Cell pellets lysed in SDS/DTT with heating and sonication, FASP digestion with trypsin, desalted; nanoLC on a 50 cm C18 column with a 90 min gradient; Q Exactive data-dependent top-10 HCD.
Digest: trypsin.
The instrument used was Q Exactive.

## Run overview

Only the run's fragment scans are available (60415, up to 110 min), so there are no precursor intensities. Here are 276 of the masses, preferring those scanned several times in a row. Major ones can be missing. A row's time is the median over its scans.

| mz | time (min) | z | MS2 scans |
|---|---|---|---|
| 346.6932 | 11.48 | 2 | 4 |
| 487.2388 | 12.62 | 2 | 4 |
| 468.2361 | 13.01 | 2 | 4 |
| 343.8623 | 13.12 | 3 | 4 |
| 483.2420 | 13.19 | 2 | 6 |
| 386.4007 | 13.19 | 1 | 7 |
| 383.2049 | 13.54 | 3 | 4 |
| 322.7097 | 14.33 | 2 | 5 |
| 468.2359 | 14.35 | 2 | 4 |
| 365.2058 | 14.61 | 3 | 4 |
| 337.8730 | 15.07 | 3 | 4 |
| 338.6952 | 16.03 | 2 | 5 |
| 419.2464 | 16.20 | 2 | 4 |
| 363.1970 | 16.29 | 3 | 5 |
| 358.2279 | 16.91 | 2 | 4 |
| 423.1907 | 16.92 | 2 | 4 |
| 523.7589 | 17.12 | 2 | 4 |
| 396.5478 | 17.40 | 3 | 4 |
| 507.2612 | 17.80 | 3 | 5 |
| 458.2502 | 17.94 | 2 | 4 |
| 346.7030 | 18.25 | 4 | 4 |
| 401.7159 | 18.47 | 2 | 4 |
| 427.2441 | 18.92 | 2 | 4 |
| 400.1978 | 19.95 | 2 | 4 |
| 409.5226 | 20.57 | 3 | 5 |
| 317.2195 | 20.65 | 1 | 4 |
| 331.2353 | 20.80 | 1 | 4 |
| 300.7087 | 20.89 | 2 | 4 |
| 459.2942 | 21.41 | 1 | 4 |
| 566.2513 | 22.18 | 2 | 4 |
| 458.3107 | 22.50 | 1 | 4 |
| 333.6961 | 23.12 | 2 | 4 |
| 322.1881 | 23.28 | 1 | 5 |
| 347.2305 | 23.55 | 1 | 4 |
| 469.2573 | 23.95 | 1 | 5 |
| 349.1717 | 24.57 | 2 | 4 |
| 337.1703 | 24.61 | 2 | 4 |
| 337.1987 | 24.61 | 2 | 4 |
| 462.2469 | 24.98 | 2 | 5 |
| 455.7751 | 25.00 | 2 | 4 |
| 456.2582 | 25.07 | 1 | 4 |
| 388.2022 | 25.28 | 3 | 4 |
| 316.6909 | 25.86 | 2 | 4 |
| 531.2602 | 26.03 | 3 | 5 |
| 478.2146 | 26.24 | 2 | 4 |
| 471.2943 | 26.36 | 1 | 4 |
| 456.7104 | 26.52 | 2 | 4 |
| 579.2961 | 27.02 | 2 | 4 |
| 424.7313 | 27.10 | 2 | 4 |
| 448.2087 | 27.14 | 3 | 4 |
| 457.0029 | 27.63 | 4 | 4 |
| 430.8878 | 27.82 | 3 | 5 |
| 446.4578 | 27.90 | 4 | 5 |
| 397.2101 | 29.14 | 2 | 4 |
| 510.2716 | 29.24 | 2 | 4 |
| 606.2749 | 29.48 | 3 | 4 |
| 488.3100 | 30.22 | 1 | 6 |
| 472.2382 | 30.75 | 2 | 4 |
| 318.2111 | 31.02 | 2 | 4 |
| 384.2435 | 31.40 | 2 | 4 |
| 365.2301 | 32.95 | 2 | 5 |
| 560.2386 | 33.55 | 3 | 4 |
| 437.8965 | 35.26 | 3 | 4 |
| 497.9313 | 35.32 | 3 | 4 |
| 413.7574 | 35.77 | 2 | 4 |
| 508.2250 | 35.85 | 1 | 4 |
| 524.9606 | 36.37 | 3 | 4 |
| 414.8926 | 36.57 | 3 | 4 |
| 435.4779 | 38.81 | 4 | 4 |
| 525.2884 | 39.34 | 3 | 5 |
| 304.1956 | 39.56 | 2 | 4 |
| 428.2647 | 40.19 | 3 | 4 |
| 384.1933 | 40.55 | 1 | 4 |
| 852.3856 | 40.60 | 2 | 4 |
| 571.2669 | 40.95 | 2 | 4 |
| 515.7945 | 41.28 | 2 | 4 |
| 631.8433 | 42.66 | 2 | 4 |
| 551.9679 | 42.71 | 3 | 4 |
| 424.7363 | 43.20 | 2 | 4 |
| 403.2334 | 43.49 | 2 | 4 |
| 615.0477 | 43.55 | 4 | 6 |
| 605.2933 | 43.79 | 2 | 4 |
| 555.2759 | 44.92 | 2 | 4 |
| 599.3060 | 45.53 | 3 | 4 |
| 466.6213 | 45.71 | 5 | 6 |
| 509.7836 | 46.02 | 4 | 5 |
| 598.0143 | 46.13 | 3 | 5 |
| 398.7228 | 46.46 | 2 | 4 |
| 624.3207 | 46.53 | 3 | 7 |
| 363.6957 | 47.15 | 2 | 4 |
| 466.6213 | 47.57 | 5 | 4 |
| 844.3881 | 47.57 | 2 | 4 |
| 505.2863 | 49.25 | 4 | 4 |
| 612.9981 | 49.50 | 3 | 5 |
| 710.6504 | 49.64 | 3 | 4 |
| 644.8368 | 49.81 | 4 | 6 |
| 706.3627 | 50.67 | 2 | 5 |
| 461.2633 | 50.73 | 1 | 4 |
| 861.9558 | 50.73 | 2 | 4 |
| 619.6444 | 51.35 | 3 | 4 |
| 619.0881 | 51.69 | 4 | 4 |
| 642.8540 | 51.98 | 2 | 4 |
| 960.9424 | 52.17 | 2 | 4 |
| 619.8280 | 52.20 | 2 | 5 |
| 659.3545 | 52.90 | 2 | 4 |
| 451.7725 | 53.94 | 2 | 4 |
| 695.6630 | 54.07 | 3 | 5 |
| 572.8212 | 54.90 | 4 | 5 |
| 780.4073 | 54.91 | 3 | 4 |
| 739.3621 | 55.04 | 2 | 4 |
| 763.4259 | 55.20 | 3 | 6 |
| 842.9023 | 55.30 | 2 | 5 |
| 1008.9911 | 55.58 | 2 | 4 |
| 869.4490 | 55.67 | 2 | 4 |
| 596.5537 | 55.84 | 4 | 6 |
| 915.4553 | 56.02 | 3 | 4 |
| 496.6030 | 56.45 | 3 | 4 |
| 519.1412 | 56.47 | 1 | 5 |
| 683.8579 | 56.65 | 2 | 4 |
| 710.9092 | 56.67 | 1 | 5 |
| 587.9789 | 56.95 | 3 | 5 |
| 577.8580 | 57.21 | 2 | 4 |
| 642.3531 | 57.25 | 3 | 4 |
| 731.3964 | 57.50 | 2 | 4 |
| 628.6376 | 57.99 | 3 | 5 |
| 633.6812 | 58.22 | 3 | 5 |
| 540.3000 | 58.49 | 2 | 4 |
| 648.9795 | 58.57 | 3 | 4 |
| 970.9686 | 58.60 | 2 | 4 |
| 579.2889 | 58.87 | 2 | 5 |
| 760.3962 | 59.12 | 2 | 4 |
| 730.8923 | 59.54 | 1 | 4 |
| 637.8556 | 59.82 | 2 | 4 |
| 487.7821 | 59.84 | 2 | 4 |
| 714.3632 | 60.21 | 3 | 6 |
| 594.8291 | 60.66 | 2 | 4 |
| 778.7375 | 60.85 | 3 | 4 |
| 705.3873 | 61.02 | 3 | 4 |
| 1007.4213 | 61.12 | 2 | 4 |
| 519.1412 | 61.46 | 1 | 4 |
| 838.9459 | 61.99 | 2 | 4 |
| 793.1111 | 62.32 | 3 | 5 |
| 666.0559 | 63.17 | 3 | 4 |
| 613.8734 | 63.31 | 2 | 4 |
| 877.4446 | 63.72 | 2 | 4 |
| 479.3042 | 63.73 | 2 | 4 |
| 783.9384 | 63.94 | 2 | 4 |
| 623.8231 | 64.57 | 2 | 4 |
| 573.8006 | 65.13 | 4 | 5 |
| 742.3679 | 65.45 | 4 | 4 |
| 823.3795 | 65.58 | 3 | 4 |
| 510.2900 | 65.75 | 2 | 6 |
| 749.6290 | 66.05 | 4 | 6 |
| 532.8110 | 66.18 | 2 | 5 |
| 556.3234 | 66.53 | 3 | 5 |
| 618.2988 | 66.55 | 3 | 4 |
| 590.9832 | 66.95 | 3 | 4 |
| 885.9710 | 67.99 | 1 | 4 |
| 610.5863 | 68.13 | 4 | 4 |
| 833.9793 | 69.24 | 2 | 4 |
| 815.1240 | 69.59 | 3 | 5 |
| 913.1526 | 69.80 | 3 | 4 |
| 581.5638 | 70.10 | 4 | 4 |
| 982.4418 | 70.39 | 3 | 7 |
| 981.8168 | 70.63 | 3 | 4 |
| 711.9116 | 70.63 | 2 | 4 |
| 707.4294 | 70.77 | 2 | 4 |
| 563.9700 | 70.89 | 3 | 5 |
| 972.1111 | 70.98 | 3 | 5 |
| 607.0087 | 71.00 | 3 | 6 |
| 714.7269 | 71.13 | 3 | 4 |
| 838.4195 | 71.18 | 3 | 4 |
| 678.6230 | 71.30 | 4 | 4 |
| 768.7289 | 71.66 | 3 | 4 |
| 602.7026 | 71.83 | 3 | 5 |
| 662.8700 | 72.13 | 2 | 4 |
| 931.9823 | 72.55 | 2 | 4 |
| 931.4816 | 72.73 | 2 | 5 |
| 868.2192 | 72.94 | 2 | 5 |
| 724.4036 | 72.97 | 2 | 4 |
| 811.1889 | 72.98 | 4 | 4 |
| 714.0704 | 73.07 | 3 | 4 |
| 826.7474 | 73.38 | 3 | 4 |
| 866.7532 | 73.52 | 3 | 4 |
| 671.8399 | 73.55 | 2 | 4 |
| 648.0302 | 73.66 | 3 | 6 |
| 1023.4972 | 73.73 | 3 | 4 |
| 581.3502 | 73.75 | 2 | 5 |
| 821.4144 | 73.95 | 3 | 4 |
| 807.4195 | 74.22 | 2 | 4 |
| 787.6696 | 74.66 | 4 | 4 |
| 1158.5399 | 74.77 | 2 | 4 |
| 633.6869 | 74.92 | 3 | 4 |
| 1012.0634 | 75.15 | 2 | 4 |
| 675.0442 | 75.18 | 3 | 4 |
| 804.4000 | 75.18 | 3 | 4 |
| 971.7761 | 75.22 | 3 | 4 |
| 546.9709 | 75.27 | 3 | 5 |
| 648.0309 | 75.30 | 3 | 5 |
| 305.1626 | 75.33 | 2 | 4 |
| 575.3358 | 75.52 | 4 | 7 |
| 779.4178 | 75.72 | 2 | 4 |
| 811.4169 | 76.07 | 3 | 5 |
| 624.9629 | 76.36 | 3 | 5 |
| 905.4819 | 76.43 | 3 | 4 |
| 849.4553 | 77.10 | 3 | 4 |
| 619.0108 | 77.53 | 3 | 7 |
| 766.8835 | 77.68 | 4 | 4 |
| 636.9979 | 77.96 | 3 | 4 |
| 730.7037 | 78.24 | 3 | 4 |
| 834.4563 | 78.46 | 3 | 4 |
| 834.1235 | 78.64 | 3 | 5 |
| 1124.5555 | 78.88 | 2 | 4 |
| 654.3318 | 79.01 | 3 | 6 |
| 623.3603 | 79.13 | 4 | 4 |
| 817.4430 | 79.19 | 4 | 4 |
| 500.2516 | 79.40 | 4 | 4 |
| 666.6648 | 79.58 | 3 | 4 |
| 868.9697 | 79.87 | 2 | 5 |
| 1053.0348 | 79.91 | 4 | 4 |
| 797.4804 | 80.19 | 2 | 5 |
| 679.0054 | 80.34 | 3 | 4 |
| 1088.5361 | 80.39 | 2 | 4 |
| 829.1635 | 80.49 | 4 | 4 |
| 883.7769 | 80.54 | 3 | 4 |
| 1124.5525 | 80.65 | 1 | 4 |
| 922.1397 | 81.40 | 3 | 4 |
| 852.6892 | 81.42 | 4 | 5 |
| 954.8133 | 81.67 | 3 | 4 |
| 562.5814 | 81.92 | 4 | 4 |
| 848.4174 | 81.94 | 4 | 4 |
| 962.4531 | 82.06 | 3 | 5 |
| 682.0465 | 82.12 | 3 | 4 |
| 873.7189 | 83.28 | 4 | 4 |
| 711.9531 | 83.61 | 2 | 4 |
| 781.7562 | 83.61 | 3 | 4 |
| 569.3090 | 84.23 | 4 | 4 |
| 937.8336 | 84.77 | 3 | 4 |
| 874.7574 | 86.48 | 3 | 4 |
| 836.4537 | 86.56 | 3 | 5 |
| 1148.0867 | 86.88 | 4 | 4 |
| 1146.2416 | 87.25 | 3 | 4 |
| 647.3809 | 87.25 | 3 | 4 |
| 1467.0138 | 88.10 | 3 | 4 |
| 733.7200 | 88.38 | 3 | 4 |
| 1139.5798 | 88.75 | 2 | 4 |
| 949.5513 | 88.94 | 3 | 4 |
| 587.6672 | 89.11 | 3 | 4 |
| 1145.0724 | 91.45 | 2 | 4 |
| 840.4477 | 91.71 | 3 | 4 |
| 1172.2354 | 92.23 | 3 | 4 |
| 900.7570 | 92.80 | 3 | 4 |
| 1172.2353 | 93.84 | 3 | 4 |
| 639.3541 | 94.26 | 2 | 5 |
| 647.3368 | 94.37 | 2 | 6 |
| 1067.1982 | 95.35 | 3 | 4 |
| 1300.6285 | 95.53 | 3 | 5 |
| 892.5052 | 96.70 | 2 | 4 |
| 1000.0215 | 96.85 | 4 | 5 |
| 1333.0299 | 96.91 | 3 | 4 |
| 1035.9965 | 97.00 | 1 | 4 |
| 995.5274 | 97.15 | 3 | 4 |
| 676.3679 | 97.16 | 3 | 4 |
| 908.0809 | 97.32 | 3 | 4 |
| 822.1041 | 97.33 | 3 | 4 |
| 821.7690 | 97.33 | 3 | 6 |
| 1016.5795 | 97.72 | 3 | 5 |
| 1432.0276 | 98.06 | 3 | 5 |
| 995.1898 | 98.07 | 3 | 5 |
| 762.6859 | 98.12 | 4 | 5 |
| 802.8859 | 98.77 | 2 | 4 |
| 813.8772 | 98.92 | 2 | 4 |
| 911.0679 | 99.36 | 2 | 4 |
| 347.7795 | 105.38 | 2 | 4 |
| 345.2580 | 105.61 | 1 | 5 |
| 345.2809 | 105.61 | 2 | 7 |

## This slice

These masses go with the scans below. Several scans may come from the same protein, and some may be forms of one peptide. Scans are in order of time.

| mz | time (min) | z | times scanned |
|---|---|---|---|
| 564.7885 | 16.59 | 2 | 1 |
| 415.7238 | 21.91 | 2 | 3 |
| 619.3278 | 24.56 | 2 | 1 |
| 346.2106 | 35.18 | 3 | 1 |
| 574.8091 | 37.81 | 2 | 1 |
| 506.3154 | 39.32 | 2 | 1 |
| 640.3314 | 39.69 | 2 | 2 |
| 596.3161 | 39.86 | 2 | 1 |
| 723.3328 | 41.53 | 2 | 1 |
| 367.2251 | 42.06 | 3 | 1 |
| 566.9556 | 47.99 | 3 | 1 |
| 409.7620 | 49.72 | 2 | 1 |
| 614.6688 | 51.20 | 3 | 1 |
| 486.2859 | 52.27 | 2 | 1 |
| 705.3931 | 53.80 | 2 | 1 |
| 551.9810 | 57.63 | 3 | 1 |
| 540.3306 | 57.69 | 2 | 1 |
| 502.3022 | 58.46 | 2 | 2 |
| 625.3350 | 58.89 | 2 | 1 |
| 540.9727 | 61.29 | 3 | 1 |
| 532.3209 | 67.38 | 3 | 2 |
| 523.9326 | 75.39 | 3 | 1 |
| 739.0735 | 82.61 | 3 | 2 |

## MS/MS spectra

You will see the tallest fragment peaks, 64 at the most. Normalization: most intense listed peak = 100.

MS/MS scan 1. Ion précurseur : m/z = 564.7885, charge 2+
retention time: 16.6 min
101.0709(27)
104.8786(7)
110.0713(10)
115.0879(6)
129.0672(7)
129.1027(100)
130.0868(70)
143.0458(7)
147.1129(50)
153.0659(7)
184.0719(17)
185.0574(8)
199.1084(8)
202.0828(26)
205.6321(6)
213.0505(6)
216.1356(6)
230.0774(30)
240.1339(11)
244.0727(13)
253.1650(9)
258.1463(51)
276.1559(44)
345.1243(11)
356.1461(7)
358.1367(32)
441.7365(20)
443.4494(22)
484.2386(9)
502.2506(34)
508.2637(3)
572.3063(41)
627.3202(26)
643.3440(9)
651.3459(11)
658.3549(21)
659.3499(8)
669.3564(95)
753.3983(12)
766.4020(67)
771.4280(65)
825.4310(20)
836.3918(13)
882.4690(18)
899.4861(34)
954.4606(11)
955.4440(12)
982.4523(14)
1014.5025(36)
Fragment ions: y1 +K 147.11; y2 +E 276.16; y4 +PE 502.25; y5 +R 658.35; y6 +L 771.43; y7 +Q 899.49; y8 +D 1014.50; b2 +ND 230.08; b3 +Q 358.14; b5 +LR 627.32; b8 +PEE 982.45; y1-H2O 129.10; y1-NH3 130.09; y2-H2O 258.15; y4-H2O 484.24; y7-NH3 882.47; y7-NH3²⁺ 441.74; b2-NH3 213.05; b7-NH3 836.39; a2 202.08; a8 954.46; int(PEE) 356.15; immonium Q 101.07
Leading candidate: NDQLRPEEK, 99%

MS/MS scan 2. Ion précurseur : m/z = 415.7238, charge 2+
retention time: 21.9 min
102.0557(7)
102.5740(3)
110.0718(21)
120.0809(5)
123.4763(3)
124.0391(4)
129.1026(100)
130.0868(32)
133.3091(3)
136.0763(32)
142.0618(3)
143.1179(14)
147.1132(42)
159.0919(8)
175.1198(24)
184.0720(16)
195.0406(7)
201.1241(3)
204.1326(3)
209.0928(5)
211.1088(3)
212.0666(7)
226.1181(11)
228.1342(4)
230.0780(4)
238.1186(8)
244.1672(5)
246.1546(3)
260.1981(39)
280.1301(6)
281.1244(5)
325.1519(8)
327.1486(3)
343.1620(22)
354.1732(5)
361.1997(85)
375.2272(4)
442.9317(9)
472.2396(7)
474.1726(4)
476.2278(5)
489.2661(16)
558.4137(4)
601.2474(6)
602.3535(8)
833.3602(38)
Fragment ions: y1 +K 147.11; y2 +I 260.20; y3 +D 375.23; y4 +N 489.27; y5 +L 602.35; y1-H2O 129.10; y1-NH3 130.09; y4-NH3 472.24; b2-NH3 212.07; b3-NH3 325.15; int(LND) 343.16
Leading candidate: NNLNDIK, 99%

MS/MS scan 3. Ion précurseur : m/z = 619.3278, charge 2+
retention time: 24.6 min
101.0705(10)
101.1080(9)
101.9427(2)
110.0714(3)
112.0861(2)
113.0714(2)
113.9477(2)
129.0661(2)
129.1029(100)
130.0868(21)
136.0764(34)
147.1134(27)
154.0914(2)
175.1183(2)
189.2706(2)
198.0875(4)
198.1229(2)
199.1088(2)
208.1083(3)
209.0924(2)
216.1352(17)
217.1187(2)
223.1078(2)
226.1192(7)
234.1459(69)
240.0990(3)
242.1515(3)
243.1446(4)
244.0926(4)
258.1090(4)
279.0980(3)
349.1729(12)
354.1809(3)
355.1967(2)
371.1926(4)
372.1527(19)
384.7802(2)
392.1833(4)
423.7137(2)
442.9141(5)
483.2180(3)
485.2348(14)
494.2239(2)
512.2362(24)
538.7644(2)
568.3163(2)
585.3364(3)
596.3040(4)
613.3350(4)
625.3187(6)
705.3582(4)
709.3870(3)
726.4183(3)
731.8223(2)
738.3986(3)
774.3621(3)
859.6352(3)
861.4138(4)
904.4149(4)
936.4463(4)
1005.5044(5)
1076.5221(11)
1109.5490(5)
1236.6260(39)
Fragment ions: y1 +K 147.11; y2 +S 234.15; y3 +D 349.17; y4 +Y 512.24; y5 +I 625.32; y6 +L 738.40; y9 +NEQ 1109.55; b2 +KN 243.14; b5 +EQL 613.34; b6 +I 726.42; y1-H2O 129.10; y1-NH3 130.09; y2-H2O 216.14; y2-NH3 217.12; y4-H2O 494.22; b2-NH3 226.12; b3-H2O 354.18; b4-NH3 483.22; b5-NH3 596.30; b6-NH3 709.39; b6-NH3²⁺ 355.20; a1 101.11; a5 585.34; int(EQ-H2O) 240.10; int(QL) 242.15; int(NE) 244.09; int(EQ) 258.11; int(YD) 279.10; int(EQL) 371.19; int(NEQ) 372.15; int(IYD) 392.18; int(NEQL) 485.23; immonium Q 101.07; immonium Y 136.08
Leading candidate: KNEQLIYDSK, 99%

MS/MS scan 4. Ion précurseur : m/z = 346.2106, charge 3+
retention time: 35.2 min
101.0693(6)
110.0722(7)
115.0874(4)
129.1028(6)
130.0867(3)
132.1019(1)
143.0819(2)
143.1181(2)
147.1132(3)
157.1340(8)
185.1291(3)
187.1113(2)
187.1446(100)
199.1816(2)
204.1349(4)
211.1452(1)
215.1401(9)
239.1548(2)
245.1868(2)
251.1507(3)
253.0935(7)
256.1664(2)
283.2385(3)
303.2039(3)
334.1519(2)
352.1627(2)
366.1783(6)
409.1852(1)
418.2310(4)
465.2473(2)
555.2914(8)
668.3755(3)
Fragment ions: y1 +K 147.11; y2 +G 204.13; y3 +V 303.20; y4 +D 418.23; y5 +H 555.29; y6 +L 668.38; b2 +IA 185.13; b3 +A 256.17; y1-H2O 129.10; y1-NH3 130.09; y2-NH3 187.11; a2 157.13; int(HDV) 352.16; int(LHD) 366.18; int(HDVG) 409.19; int(LHDV) 465.25; immonium H 110.07
Leading candidate: IAALLHDVGK, 98%

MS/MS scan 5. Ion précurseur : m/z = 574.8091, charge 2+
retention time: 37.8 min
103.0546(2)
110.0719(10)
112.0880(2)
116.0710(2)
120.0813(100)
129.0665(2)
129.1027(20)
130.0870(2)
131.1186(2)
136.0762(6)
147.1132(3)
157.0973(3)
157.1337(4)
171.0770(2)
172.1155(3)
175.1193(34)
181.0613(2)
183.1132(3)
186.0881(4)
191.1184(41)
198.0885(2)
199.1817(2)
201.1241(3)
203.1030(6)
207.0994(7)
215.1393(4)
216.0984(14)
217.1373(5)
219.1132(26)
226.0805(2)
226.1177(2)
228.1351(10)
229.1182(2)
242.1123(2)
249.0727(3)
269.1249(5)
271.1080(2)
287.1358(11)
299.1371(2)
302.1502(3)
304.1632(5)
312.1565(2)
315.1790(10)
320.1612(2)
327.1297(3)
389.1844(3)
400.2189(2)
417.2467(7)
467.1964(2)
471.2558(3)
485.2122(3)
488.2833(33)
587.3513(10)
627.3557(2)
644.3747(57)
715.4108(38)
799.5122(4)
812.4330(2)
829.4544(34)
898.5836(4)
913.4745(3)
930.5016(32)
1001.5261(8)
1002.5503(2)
Fragment ions: y1 +R 175.12; y2 +E 304.16; y3 +L 417.25; y4 +A 488.28; y5 +V 587.35; y6 +G 644.37; y7 +A 715.41; y8 +N 829.45; y9 +T 930.50; b2 +FA 219.11; b3 +T 320.16; y2-NH3 287.14; y3-NH3 400.22; y4-NH3 471.26; y8-NH3 812.43; y9-NH3 913.47; b3-H2O 302.15; a2 191.12; int(AG) 129.07; int(GV-CO) 129.10; int(GV) 157.10; int(NA) 186.09; int(TN-H2O) 198.09; int(TN) 216.10; int(AGV) 228.14; immonium R-NH3 112.09; immonium F 120.08
Leading candidate: FATNAGVALER, 99%

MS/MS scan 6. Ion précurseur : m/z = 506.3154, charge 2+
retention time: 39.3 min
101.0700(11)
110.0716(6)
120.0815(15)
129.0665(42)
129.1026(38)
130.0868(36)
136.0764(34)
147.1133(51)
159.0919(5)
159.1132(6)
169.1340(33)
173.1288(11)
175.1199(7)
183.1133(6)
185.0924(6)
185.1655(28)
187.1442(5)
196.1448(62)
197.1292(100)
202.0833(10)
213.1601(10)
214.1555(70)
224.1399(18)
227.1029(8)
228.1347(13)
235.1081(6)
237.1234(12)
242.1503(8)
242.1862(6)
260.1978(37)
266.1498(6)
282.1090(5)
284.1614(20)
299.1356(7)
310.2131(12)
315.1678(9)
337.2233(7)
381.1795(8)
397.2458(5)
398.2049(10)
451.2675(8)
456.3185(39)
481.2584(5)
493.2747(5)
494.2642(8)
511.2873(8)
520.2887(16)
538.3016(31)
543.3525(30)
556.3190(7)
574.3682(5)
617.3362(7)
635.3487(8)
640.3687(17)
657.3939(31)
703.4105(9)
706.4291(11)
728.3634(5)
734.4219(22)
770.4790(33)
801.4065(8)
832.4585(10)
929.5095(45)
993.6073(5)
Fragment ions: y1 +K 147.11; y2 +I 260.20; y4 +PV 456.32; y5 +S 543.35; y6 +N 657.39; y7 +L 770.48; b2 +QI 242.15; y1-H2O 129.10; y1-NH3 130.09; y2-H2O 242.19; y6-NH3 640.37; b2-H2O 224.14; b3-H2O 337.22; b4-H2O 451.27; b5-H2O 538.30; b6-H2O 635.35; b7-H2O 734.42; a1 101.07; a2 214.16; int(PV-CO) 169.13; int(SP) 185.09; int(VI-CO) 185.17; int(PV) 197.13; int(NS) 202.08; int(VI) 213.16; int(LN) 228.13; int(SPV-H2O) 266.15; int(SPV) 284.16; int(NSP) 299.14; int(PVI) 310.21; int(LNS) 315.17; int(SPVI) 397.25; int(NSPV) 398.20
Leading candidate: QILNSPVIK, 99%

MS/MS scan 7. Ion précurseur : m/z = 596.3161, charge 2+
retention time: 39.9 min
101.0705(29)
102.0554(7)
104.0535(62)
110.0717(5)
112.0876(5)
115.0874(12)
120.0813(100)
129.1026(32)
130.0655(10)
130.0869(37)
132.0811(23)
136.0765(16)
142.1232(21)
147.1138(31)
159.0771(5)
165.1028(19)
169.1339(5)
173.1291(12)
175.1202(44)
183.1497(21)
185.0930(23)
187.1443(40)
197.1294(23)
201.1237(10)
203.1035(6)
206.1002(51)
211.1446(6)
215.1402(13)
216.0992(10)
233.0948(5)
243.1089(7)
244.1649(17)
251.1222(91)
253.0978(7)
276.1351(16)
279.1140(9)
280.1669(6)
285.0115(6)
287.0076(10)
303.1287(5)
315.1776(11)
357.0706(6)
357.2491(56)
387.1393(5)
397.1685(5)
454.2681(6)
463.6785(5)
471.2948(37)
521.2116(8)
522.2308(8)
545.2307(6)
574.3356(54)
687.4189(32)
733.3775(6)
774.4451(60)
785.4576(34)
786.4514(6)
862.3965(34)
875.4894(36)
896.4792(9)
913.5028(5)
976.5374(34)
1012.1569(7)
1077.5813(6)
Fragment ions: y1 +K 147.11; y3 +PI 357.25; y4 +N 471.29; y7 +NTV 785.46; y8 +Q 913.50; b2 +MF 279.11; b4 +QN 521.21; y1-H2O 129.10; y1-NH3 130.09; y4-NH3 454.27; y8-NH3 896.48; a2 251.12; immonium Q 101.07; immonium M 104.05; immonium F 120.08
Leading candidate: MFQNTVNPIK, 99%
Likely co-fragmented peptide: LTTTSLSAQLR, charge 2, m/z 595.84; its peaks: y1 175.12; b2 215.14; y7 774.45; y8 875.49; y9 976.54; y10 1077.58

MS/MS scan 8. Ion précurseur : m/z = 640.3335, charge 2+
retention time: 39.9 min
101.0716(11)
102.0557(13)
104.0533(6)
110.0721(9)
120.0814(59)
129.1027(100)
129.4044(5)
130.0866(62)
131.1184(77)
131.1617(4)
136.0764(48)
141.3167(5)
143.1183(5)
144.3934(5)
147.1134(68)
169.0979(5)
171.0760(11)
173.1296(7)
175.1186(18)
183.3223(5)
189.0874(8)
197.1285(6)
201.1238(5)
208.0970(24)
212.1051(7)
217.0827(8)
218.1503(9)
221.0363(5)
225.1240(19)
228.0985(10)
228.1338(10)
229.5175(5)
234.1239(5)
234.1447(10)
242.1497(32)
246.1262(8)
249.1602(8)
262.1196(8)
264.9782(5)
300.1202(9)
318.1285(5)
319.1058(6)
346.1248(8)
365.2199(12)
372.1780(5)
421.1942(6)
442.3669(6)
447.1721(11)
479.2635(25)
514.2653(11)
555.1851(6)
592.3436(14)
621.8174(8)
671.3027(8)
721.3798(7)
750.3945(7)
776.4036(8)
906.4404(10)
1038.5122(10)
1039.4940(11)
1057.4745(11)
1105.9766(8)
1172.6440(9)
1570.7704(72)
Fragment ions: y1 +K 147.11; y2 +A 218.15; y3 +F 365.22; y4 +N 479.26; y5 +I 592.34; y6 +E 721.38; y9 +TSE 1038.51; b2 +LQ 242.15; y1-H2O 129.10; y1-NH3 130.09; y2-NH3 201.12; b2-NH3 225.12; int(TSE-H2O) 300.12; int(TSE) 318.13; int(SEE) 346.12; int(EEI) 372.18; int(TSEE) 447.17; immonium Q 101.07; immonium E 102.06; immonium F 120.08
Leading candidate: LQTSEEINFAK, 99%

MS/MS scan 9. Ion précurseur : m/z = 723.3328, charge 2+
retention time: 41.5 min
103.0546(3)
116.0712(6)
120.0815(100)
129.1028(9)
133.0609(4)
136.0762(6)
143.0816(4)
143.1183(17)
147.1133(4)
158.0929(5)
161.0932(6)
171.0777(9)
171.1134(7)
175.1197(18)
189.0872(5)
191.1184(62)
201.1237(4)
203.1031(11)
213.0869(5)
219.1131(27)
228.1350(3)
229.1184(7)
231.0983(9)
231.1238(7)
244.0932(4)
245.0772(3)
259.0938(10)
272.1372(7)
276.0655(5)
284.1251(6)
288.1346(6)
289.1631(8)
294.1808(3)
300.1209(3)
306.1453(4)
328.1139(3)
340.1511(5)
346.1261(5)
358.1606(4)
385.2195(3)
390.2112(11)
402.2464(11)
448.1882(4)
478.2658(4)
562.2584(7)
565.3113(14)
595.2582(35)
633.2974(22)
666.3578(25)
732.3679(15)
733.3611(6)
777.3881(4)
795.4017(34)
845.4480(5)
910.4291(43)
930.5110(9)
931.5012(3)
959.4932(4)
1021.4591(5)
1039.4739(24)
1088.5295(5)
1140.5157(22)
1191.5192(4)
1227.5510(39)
Fragment ions: y1 +R 175.12; y2 +N 289.16; y3 +L 402.25; y4 +Y 565.31; y5 +T 666.36; y6 +E 795.40; y7 +D 910.43; y8 +E 1039.47; y9 +T 1140.52; y10 +S 1227.55; b2 +AF 219.11; b3 +S 306.15; y1-NH3 158.09; y2-NH3 272.14; y3-NH3 385.22; y6-H2O 777.39; y8-H2O 1021.46; b3-H2O 288.13; a2 191.12; int(ST-CO) 161.09; int(ST-H2O) 171.08; int(ST) 189.09; int(TE-CO) 203.10; int(TE-H2O) 213.09; int(LN) 228.14; int(TE) 231.10; int(ED) 245.08; int(TED-H2O) 328.11; int(TED) 346.13; immonium F 120.08; immonium Y 136.08
Leading candidate: AFSTEDETYLNR, 99%

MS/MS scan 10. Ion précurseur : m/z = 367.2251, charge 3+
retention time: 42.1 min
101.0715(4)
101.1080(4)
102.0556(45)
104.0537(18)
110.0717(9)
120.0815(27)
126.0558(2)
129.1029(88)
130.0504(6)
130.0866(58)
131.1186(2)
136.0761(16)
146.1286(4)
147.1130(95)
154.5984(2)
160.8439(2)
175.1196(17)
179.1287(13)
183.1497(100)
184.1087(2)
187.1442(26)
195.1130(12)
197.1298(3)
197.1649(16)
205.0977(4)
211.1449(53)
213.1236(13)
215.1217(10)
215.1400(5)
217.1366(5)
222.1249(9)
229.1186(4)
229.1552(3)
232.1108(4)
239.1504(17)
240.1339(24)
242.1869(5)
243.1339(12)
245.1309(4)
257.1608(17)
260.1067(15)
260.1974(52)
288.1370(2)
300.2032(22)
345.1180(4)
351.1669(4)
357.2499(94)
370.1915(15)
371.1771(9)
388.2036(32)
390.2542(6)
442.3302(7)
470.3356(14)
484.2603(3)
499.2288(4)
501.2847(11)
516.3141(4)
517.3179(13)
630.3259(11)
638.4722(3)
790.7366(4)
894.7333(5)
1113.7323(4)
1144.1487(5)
Fragment ions: y1 +K 147.11; y2 +L 260.20; y3 +P 357.25; y3²⁺ 179.13; y4 +L 470.34; b2 +KQ 257.16; b3 +M 388.20; b4 +L 501.28; b5 +E 630.33; y1-H2O 129.10; y1-NH3 130.09; y2-H2O 242.19; b2-H2O 239.15; b2-NH3 240.13; b3-H2O 370.19; b3-NH3 371.18; b4-NH3 484.26; a1 101.11; int(LP-CO) 183.15; int(LP) 211.14; int(LE-CO) 215.14; int(ML-CO) 217.14; int(QM-CO) 232.11; int(LE) 243.13; int(ML) 245.13; int(QM) 260.11; immonium Q 101.07; immonium E 102.06; immonium M 104.05
Leading candidate: KQMLELPLK, 99%

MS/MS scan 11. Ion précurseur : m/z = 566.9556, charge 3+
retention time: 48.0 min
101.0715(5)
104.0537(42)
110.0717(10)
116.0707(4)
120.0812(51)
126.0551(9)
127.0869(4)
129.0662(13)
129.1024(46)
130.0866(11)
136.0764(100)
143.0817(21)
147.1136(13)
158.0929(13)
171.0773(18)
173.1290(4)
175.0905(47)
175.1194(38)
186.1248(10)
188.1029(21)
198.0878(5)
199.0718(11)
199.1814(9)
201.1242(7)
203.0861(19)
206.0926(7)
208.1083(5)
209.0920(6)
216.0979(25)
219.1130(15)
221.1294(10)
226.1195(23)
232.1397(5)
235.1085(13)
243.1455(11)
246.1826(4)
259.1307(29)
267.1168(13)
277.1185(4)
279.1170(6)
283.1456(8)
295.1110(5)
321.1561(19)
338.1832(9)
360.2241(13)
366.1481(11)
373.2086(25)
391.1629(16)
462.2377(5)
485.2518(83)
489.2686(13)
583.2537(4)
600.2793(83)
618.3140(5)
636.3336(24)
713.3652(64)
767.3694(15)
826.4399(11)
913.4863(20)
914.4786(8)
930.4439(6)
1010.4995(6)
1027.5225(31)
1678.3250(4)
Fragment ions: y1 +R 175.12; y2 +Y 338.18; y3 +F 485.25; y4 +D 600.28; y5 +I 713.37; y6 +L 826.44; y7 +S 913.49; y8 +N 1027.52; b2 +NT 216.10; y1-NH3 158.09; y2-NH3 321.16; y4-NH3 583.25; y8-NH3 1010.50; b2-H2O 198.09; b2-NH3 199.07; a2 188.10; int(SL-CO) 173.13; int(SL) 201.12; int(NK) 243.15; immonium F 120.08; immonium Y 136.08
Leading candidate: NTDVNKNSLIDFYR, 99%
Likely co-fragmented peptide: MAYMFENVK, charge 2, m/z 566.76; its peaks: y1 147.11; b2 203.09; y2 246.18; y3 360.22; b3 366.15; y4 489.27; y5 636.33; y7 930.44

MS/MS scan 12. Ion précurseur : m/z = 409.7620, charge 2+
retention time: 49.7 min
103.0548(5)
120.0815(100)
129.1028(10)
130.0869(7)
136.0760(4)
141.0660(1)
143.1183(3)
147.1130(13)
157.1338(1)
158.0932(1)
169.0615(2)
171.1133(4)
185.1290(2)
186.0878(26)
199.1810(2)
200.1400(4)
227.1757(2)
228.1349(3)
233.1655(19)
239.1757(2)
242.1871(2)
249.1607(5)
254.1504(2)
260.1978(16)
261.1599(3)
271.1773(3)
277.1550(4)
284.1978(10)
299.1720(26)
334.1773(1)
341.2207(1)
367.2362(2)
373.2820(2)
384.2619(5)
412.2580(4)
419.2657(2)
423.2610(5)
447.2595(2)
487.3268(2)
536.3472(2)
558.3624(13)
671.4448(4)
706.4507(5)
Fragment ions: y1 +K 147.11; y2 +L 260.20; y3 +I 373.28; y4 +N 487.33; y5 +A 558.36; y6 +L 671.44; b2 +FL 261.16; y1-H2O 129.10; y1-NH3 130.09; y2-H2O 242.19; a2 233.17; int(LA-CO) 157.13; int(AN-CO) 158.09; int(LA) 185.13; int(AN) 186.09; int(IL-CO) 199.18; int(NI-CO) 200.14; int(IL) 227.18; int(NI) 228.13; int(LAN) 299.17; int(NIL) 341.22; int(LANI) 412.26; immonium F 120.08
Leading candidate: FLANILK, 99%

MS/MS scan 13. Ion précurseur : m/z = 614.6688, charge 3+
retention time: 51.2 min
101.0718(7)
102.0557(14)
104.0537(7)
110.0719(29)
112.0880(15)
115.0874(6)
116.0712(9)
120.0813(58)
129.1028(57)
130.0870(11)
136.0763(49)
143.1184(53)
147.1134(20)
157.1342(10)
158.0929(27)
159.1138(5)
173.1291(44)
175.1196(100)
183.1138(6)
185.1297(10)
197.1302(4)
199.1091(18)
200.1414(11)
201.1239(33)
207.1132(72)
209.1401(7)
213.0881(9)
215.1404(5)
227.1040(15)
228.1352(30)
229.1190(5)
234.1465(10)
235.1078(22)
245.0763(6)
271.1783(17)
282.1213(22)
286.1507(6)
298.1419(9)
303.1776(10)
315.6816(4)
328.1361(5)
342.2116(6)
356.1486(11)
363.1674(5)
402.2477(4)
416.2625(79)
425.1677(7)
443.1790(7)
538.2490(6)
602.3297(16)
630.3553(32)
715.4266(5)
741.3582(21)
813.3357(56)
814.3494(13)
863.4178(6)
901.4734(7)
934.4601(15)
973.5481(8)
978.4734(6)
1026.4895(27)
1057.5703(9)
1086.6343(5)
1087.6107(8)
Fragment ions: y1 +R 175.12; y5 630.36; y5²⁺ 315.68; y8 +TEL 973.55; y9 +I 1086.63; b2 +SL 201.12; y1-NH3 158.09; b2-H2O 183.11; b5-H2O 538.25; a2 173.13; int(PEE) 356.15; int(PEES) 443.18; immonium E 102.06; immonium R-NH3 112.09
Leading candidate: SLPEESIITELPEKTR, 55%; or none of these, 45%

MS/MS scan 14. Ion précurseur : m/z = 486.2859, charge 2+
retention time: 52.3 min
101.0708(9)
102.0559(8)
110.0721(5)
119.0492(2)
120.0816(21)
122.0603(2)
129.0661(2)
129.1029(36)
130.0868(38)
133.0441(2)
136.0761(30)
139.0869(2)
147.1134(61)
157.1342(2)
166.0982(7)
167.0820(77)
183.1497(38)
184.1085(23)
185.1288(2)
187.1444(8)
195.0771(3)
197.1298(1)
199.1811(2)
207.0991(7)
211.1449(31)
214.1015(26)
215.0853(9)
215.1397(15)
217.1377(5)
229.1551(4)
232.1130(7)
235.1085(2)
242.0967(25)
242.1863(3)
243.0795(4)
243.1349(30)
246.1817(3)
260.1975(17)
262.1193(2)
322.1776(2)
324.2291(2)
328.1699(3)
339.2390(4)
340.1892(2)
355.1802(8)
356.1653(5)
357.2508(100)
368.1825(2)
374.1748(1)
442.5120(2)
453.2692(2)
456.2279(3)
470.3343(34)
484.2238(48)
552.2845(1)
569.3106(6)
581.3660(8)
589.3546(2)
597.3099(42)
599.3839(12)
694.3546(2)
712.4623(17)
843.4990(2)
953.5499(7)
Against scan 10, the neutral mass is about 128.10 Da lighter. Shared peaks include that scan's y1, y2, y3 and y4.
Fragment ions: y1 +K 147.11; y2 +L 260.20; y3 +P 357.25; y4 +L 470.33; y5 +E 599.38; y6 +L 712.46; y7 +M 843.50; y1-H2O 129.10; y1-NH3 130.09; y2-H2O 242.19; y3-H2O 339.24; y5-H2O 581.37; b2-H2O 242.10; b2-NH3 243.08; b3-H2O 355.18; b3-NH3 356.17; b4-H2O 484.22; b5-H2O 597.31; b6-H2O 694.35; a1 101.07; a2 232.11; int(LP-CO) 183.15; int(LP) 211.14; int(LE-CO) 215.14; int(LE) 243.13; int(ELP-H2O) 322.18; int(LPL) 324.23; int(ELP) 340.19; int(MLE) 374.17; int(LELP) 453.27; immonium E 102.06
Leading candidate: QMLELPLK, 99%

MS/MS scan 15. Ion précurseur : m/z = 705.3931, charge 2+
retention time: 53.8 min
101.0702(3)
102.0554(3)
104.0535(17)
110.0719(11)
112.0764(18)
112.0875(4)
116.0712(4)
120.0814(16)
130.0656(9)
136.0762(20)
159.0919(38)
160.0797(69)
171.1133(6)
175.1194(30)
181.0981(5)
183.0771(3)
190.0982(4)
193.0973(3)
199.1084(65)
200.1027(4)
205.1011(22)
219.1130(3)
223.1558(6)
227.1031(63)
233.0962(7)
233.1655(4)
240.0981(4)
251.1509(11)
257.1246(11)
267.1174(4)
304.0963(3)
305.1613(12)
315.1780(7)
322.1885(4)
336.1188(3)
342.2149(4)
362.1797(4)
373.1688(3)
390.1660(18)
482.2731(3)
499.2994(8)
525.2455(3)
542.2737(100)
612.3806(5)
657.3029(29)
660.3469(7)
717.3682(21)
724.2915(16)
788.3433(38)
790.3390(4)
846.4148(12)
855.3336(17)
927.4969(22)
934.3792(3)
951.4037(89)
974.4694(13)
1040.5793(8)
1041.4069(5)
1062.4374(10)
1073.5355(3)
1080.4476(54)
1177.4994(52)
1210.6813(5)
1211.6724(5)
Fragment ions: y1 +R 175.12; y5 499.30; y6 +I 612.38; y9 +GEE 927.50; y10 +I 1040.58; y12 +GL 1210.68; b2 +AQ 200.10; b3 +G 257.12; y5-NH3 482.27; b2-NH3 183.08; b3-NH3 240.10; immonium Q 101.07; immonium E 102.06; immonium R-NH3 112.09
Leading candidate: AQGLIGEEIPLGGR, 90%
Likely co-fragmented peptide: HLEDNDMWVQEGPTTWR, charge 3, m/z 705.32; its peaks: b2 251.15; y5 660.35; y6 717.37; b6 724.29; y7 846.41; b7 855.33; y8 974.47; b8 1041.41; y9 1073.54

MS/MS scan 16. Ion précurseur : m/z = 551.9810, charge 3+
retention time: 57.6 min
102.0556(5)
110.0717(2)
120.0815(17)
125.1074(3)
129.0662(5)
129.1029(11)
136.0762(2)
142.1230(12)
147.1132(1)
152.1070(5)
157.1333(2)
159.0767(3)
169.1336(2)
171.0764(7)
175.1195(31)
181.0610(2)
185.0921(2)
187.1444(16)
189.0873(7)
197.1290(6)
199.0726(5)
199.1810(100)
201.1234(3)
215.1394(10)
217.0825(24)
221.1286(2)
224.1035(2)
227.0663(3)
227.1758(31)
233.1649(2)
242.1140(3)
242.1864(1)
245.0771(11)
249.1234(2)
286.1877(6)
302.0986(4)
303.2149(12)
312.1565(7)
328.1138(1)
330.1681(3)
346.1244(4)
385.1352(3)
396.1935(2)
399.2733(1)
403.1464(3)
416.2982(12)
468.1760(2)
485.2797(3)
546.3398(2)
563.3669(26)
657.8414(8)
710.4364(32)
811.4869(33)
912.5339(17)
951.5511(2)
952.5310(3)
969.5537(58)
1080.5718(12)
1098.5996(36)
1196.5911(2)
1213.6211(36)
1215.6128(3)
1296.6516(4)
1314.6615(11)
Fragment ions: y1 +R 175.12; y2 +K 303.21; y3 +I 416.30; y4 +F 563.37; y5 +F 710.44; y6 +T 811.49; y7 +T 912.53; y8 +G 969.55; y8²⁺ 485.28; y9 +E 1098.60; y10 +D 1213.62; y11 +T 1314.66; y11²⁺ 657.84; b2 +LI 227.18; y2-NH3 286.19; y3-NH3 399.27; y4-NH3 546.34; y8-H2O 951.55; y8-NH3 952.53; y10-NH3 1196.59; y11-H2O 1296.65; a2 199.18; int(GT) 159.08; int(LT-CO) 187.14; int(TD-CO) 189.09; int(LT-H2O) 197.13; int(TD-H2O) 199.07; int(LT) 215.14; int(TD) 217.08; int(TF-CO) 221.13; int(DE-H2O) 227.07; int(IK) 242.19; int(DE) 245.08; int(TF) 249.12; int(DEG) 302.10; int(LTD-H2O) 312.16; int(TDE-H2O) 328.11; int(LTD) 330.17; int(TDE) 346.12; int(TFF) 396.19; int(TDEG) 403.15; immonium E 102.06; immonium F 120.08
Leading candidate: LILTDEGTTFFIKR, 99%

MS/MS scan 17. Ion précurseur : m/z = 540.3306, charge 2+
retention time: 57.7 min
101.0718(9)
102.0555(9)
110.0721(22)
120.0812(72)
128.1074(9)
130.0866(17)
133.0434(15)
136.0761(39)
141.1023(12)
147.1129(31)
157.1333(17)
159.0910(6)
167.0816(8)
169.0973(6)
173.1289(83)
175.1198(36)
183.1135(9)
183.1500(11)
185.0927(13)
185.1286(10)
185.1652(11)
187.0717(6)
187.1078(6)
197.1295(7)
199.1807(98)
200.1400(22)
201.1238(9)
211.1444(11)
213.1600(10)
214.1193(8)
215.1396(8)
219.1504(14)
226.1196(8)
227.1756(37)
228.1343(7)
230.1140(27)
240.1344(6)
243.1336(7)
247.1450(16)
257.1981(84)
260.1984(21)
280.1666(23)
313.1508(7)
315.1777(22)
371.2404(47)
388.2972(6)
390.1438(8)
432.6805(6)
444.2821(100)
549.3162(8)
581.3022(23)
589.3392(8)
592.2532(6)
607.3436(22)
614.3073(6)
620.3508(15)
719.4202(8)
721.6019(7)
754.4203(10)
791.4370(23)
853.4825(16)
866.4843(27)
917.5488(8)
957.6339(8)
Fragment ions: y1 +K 147.11; y2 +I 260.20; y4 +PS 444.28; y5 +Y 607.34; y6 +F 754.42; y7 +V 853.48; b2 +II 227.18; y1-NH3 130.09; y5-H2O 589.34; a2 199.18; immonium F 120.08; immonium Y 136.08
Leading candidate: IIVFYPSIK, 99%
Likely co-fragmented peptide: NVFVAGFIGR, charge 2, m/z 540.31; its peaks: y1 175.12; b2 214.12; y5 549.32; y6 620.35; y7 719.42; y8 866.48

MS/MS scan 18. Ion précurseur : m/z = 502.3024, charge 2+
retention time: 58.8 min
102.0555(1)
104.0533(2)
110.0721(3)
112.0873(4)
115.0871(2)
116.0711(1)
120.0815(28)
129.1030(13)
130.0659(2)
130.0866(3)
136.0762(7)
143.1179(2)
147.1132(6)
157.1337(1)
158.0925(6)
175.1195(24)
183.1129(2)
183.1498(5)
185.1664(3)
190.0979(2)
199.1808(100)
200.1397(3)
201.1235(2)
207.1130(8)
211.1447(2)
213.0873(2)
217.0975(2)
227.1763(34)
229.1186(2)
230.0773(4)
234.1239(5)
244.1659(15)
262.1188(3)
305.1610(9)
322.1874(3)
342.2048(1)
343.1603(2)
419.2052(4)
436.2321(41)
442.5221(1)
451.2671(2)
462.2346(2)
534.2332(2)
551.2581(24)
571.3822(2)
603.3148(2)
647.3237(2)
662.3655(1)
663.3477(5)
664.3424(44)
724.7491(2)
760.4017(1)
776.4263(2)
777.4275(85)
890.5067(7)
Fragment ions: y1 +R 175.12; y2 +F 322.19; y3 +N 436.23; y4 +D 551.26; y5 +L 664.34; y6 +I 777.43; y7 +I 890.51; b2 +LI 227.18; y1-NH3 158.09; y2-NH3 305.16; y3-NH3 419.21; y4-NH3 534.23; y6-NH3 760.40; a2 199.18; int(LD-CO) 201.12; int(LD) 229.12; int(DN) 230.08; int(NF-CO) 234.12; int(NF) 262.12; int(ILD) 342.20; int(LDN) 343.16; immonium R-NH3 112.09; immonium F 120.08
Leading candidate: LIILDNFR, 99%

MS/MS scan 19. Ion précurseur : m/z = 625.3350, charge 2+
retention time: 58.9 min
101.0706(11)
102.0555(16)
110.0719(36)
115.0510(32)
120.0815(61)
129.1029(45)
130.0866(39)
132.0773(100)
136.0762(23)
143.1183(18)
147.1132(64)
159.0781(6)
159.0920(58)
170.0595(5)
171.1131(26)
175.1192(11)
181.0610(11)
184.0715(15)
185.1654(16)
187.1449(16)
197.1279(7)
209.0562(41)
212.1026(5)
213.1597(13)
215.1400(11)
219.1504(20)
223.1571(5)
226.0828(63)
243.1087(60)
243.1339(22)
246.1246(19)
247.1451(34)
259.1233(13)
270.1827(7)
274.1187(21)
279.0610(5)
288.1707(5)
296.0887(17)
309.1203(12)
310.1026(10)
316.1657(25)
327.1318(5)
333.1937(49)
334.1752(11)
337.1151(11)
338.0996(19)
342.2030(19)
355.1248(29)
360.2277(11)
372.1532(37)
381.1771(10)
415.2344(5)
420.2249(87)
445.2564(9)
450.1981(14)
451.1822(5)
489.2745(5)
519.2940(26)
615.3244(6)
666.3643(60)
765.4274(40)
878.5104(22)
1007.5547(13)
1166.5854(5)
Fragment ions: y1 +K 147.11; y2 +W 333.19; y3 +S 420.22; y4 +V 519.29; y5 +F 666.36; y6 +V 765.43; y7 +L 878.51; y8 +E 1007.55; b2 +NQ 243.11; b3 +E 372.15; y1-H2O 129.10; y1-NH3 130.09; y2-NH3 316.17; b2-NH3 226.08; b3-NH3 355.12; int(LV-CO) 185.17; int(LV) 213.16; int(EL-CO) 215.14; int(VF-CO) 219.15; int(EL) 243.13; int(SW-CO) 246.12; int(VF) 247.15; int(SW) 274.12; int(FVS) 334.18; int(ELV) 342.20; int(LVF) 360.23; int(ELVF) 489.27; immonium Q 101.07; immonium E 102.06; immonium F 120.08; immonium W 159.09
Leading candidate: NQELVFVSWK, 99%

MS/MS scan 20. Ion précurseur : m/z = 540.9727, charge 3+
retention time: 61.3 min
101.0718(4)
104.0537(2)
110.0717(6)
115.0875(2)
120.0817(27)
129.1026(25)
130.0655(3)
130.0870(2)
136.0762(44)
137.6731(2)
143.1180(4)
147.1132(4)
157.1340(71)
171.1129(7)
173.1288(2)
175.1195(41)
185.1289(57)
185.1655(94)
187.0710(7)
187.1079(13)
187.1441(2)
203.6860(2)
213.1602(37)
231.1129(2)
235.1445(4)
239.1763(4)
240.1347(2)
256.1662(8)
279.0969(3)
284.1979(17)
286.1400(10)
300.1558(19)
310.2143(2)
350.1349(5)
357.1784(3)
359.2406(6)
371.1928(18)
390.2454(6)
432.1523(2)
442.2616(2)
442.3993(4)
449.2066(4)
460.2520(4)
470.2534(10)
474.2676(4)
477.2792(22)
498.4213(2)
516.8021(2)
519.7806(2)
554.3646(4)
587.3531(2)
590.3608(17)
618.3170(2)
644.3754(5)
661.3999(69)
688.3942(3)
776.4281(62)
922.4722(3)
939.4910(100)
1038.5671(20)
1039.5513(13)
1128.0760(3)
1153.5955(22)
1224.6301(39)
Fragment ions: y1 +R 175.12; y3 +SK 390.25; y4 +S 477.28; y5 +L 590.36; y6 +A 661.40; y7 +D 776.43; y8 +Y 939.49; y8²⁺ 470.25; y9 +V 1038.57; y9²⁺ 519.78; y10 +D 1153.60; y11 +A 1224.63; b2 +IV 213.16; b3 +A 284.20; y4-NH3 460.25; y6-NH3 644.38; y8-NH3 922.47; a2 185.17; int(VA-CO) 143.12; int(AL-CO) 157.13; int(VA) 171.11; int(AL) 185.13; int(AD) 187.07; int(ALA) 256.17; int(YD) 279.10; int(ADV) 286.14; int(LAD) 300.16; int(YDA) 350.13; int(ALAD) 371.19; int(ADVY) 449.21; immonium Y 136.08
Leading candidate: IVALADVYDALSSKR, 99%

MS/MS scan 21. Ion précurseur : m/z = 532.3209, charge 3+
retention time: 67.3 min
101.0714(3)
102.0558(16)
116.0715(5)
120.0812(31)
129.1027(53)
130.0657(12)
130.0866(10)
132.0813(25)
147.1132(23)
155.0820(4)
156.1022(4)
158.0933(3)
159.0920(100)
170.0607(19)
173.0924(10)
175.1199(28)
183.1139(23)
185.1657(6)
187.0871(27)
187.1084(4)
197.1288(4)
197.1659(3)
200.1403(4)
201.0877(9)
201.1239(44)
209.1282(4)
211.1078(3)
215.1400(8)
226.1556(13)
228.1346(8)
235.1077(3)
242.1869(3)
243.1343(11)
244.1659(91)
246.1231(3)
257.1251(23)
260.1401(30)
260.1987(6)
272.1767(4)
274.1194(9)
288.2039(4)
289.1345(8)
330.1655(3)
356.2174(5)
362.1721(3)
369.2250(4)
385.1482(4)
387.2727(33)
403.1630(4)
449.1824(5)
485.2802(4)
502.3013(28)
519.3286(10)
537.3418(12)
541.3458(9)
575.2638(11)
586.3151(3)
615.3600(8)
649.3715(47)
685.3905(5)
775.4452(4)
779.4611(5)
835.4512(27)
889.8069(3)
Fragment ions: none made
Leading candidate: unassigned

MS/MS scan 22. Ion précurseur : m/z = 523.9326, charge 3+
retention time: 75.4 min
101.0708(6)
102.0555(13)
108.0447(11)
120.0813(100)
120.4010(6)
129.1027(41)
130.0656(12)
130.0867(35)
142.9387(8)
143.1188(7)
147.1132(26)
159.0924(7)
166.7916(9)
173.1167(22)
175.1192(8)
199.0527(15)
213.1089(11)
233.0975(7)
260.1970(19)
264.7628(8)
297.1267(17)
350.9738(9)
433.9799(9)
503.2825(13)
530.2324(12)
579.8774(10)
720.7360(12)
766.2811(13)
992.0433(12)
Fragment ions: none made
Leading candidate: no confident match

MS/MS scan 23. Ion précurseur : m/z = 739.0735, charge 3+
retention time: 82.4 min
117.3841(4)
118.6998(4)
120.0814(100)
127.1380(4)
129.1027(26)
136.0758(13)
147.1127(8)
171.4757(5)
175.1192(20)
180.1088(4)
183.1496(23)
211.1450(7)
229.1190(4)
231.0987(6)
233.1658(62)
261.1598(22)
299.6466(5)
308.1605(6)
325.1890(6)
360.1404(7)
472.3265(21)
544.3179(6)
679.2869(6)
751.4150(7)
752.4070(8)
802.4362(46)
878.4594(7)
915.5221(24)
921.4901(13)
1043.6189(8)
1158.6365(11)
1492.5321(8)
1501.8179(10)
Fragment ions: y1 +R 175.12; y4 +IAL 472.33; y7 +SQD 802.44; y8 +L 915.52; y9 +K 1043.62; y10 +D 1158.64; y13 +TEI 1501.82; y13²⁺ 751.42; b2 +LF 261.16; a2 233.17; int(PI-CO) 183.15; int(PI) 211.15; int(ID) 229.12; int(ET) 231.10; int(NPI) 325.19; int(ETE) 360.14; immonium F 120.08
Leading candidate: LFNPIETEIDKLSQDIALR, 90%

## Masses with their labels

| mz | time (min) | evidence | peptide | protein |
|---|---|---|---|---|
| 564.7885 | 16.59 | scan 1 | NDQLRPEEK | Uncharacterized protein (A0A0B7GVD1) |
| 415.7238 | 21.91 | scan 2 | NNLNDIK | Uncharacterized protein (A0A0B7GVD1) |
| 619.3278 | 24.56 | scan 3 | KNEQLIYDSK | Uncharacterized protein (A0A0B7GVD1) |
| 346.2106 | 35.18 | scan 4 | IAALLHDVGK | HD domain protein (A0A0B7H099) |
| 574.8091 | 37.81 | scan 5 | FATNAGVALER | HD domain protein (A0A0B7H099) |
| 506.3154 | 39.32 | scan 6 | QILNSPVIK | Uncharacterized protein (A0A0B7GVD1) |
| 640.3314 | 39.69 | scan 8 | LQTSEEINFAK | Cytidylyltransferase (A0A0B7GWJ9) |
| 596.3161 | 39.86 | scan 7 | MFQNTVNPIK | Cytidylyltransferase (A0A0B7GWJ9) |
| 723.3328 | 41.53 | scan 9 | AFSTEDETYLNR | HD domain protein (A0A0B7H099) |
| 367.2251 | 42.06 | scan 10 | KQMLELPLK | Uncharacterized protein (A0A0B7GVD1) |
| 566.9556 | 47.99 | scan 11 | NTDVNKNSLIDFYR | Uncharacterized protein (A0A0B7GVD1) |
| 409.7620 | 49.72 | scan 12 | FLANILK | Uncharacterized protein (A0A0B7GVD1) |
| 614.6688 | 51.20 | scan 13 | SLPEESIITELPEKTR (uncertain) | Cytidylyltransferase (A0A0B7GWJ9), if the peptide is right |
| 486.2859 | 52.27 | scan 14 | QMLELPLK | Uncharacterized protein (A0A0B7GVD1) |
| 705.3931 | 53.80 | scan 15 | AQGLIGEEIPLGGR | HD domain protein (A0A0B7H099) |
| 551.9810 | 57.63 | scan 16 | LILTDEGTTFFIKR | Uncharacterized protein (A0A0B7GVD1) |
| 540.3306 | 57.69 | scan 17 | IIVFYPSIK | Cytidylyltransferase (A0A0B7GWJ9) |
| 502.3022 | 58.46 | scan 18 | LIILDNFR | Cytidylyltransferase (A0A0B7GWJ9) |
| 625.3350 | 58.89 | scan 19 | NQELVFVSWK | Uncharacterized protein (A0A0B7GVD1) |
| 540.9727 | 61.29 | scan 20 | IVALADVYDALSSKR | HD domain protein (A0A0B7H099) |
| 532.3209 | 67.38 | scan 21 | not assigned | - |
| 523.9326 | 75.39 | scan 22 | not assigned | - |
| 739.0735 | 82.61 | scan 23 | LFNPIETEIDKLSQDIALR | HD domain protein (A0A0B7H099) |

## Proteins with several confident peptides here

- Scans 1, 2, 3, 6, 10, 11, 12, 14, 16 and 19: 10 peptides of Uncharacterized protein (FUT82_07425, A0A0B7GVD1, Treponema phagedenis). These scans cover residues 7-29, 106-114, 135-151, 165-173, 278-287 and 318-338 of its 389 residues.
- Scans 4, 5, 9, 15, 20 and 23: 6 peptides of HD domain protein (TPHV1_80075, A0A0B7H099, Treponema phagedenis). These scans cover residues 168-190, 251-260, 292-310 and 341-369 of its 418 residues.
- Scans 7, 8, 17 and 18: 4 peptides of Cytidylyltransferase (FUT82_00120, A0A0B7GWJ9, Treponema phagedenis). These scans cover residues 91-100, 239-247, 306-313 and 351-361 of its 859 residues. Scan 13 may belong here too.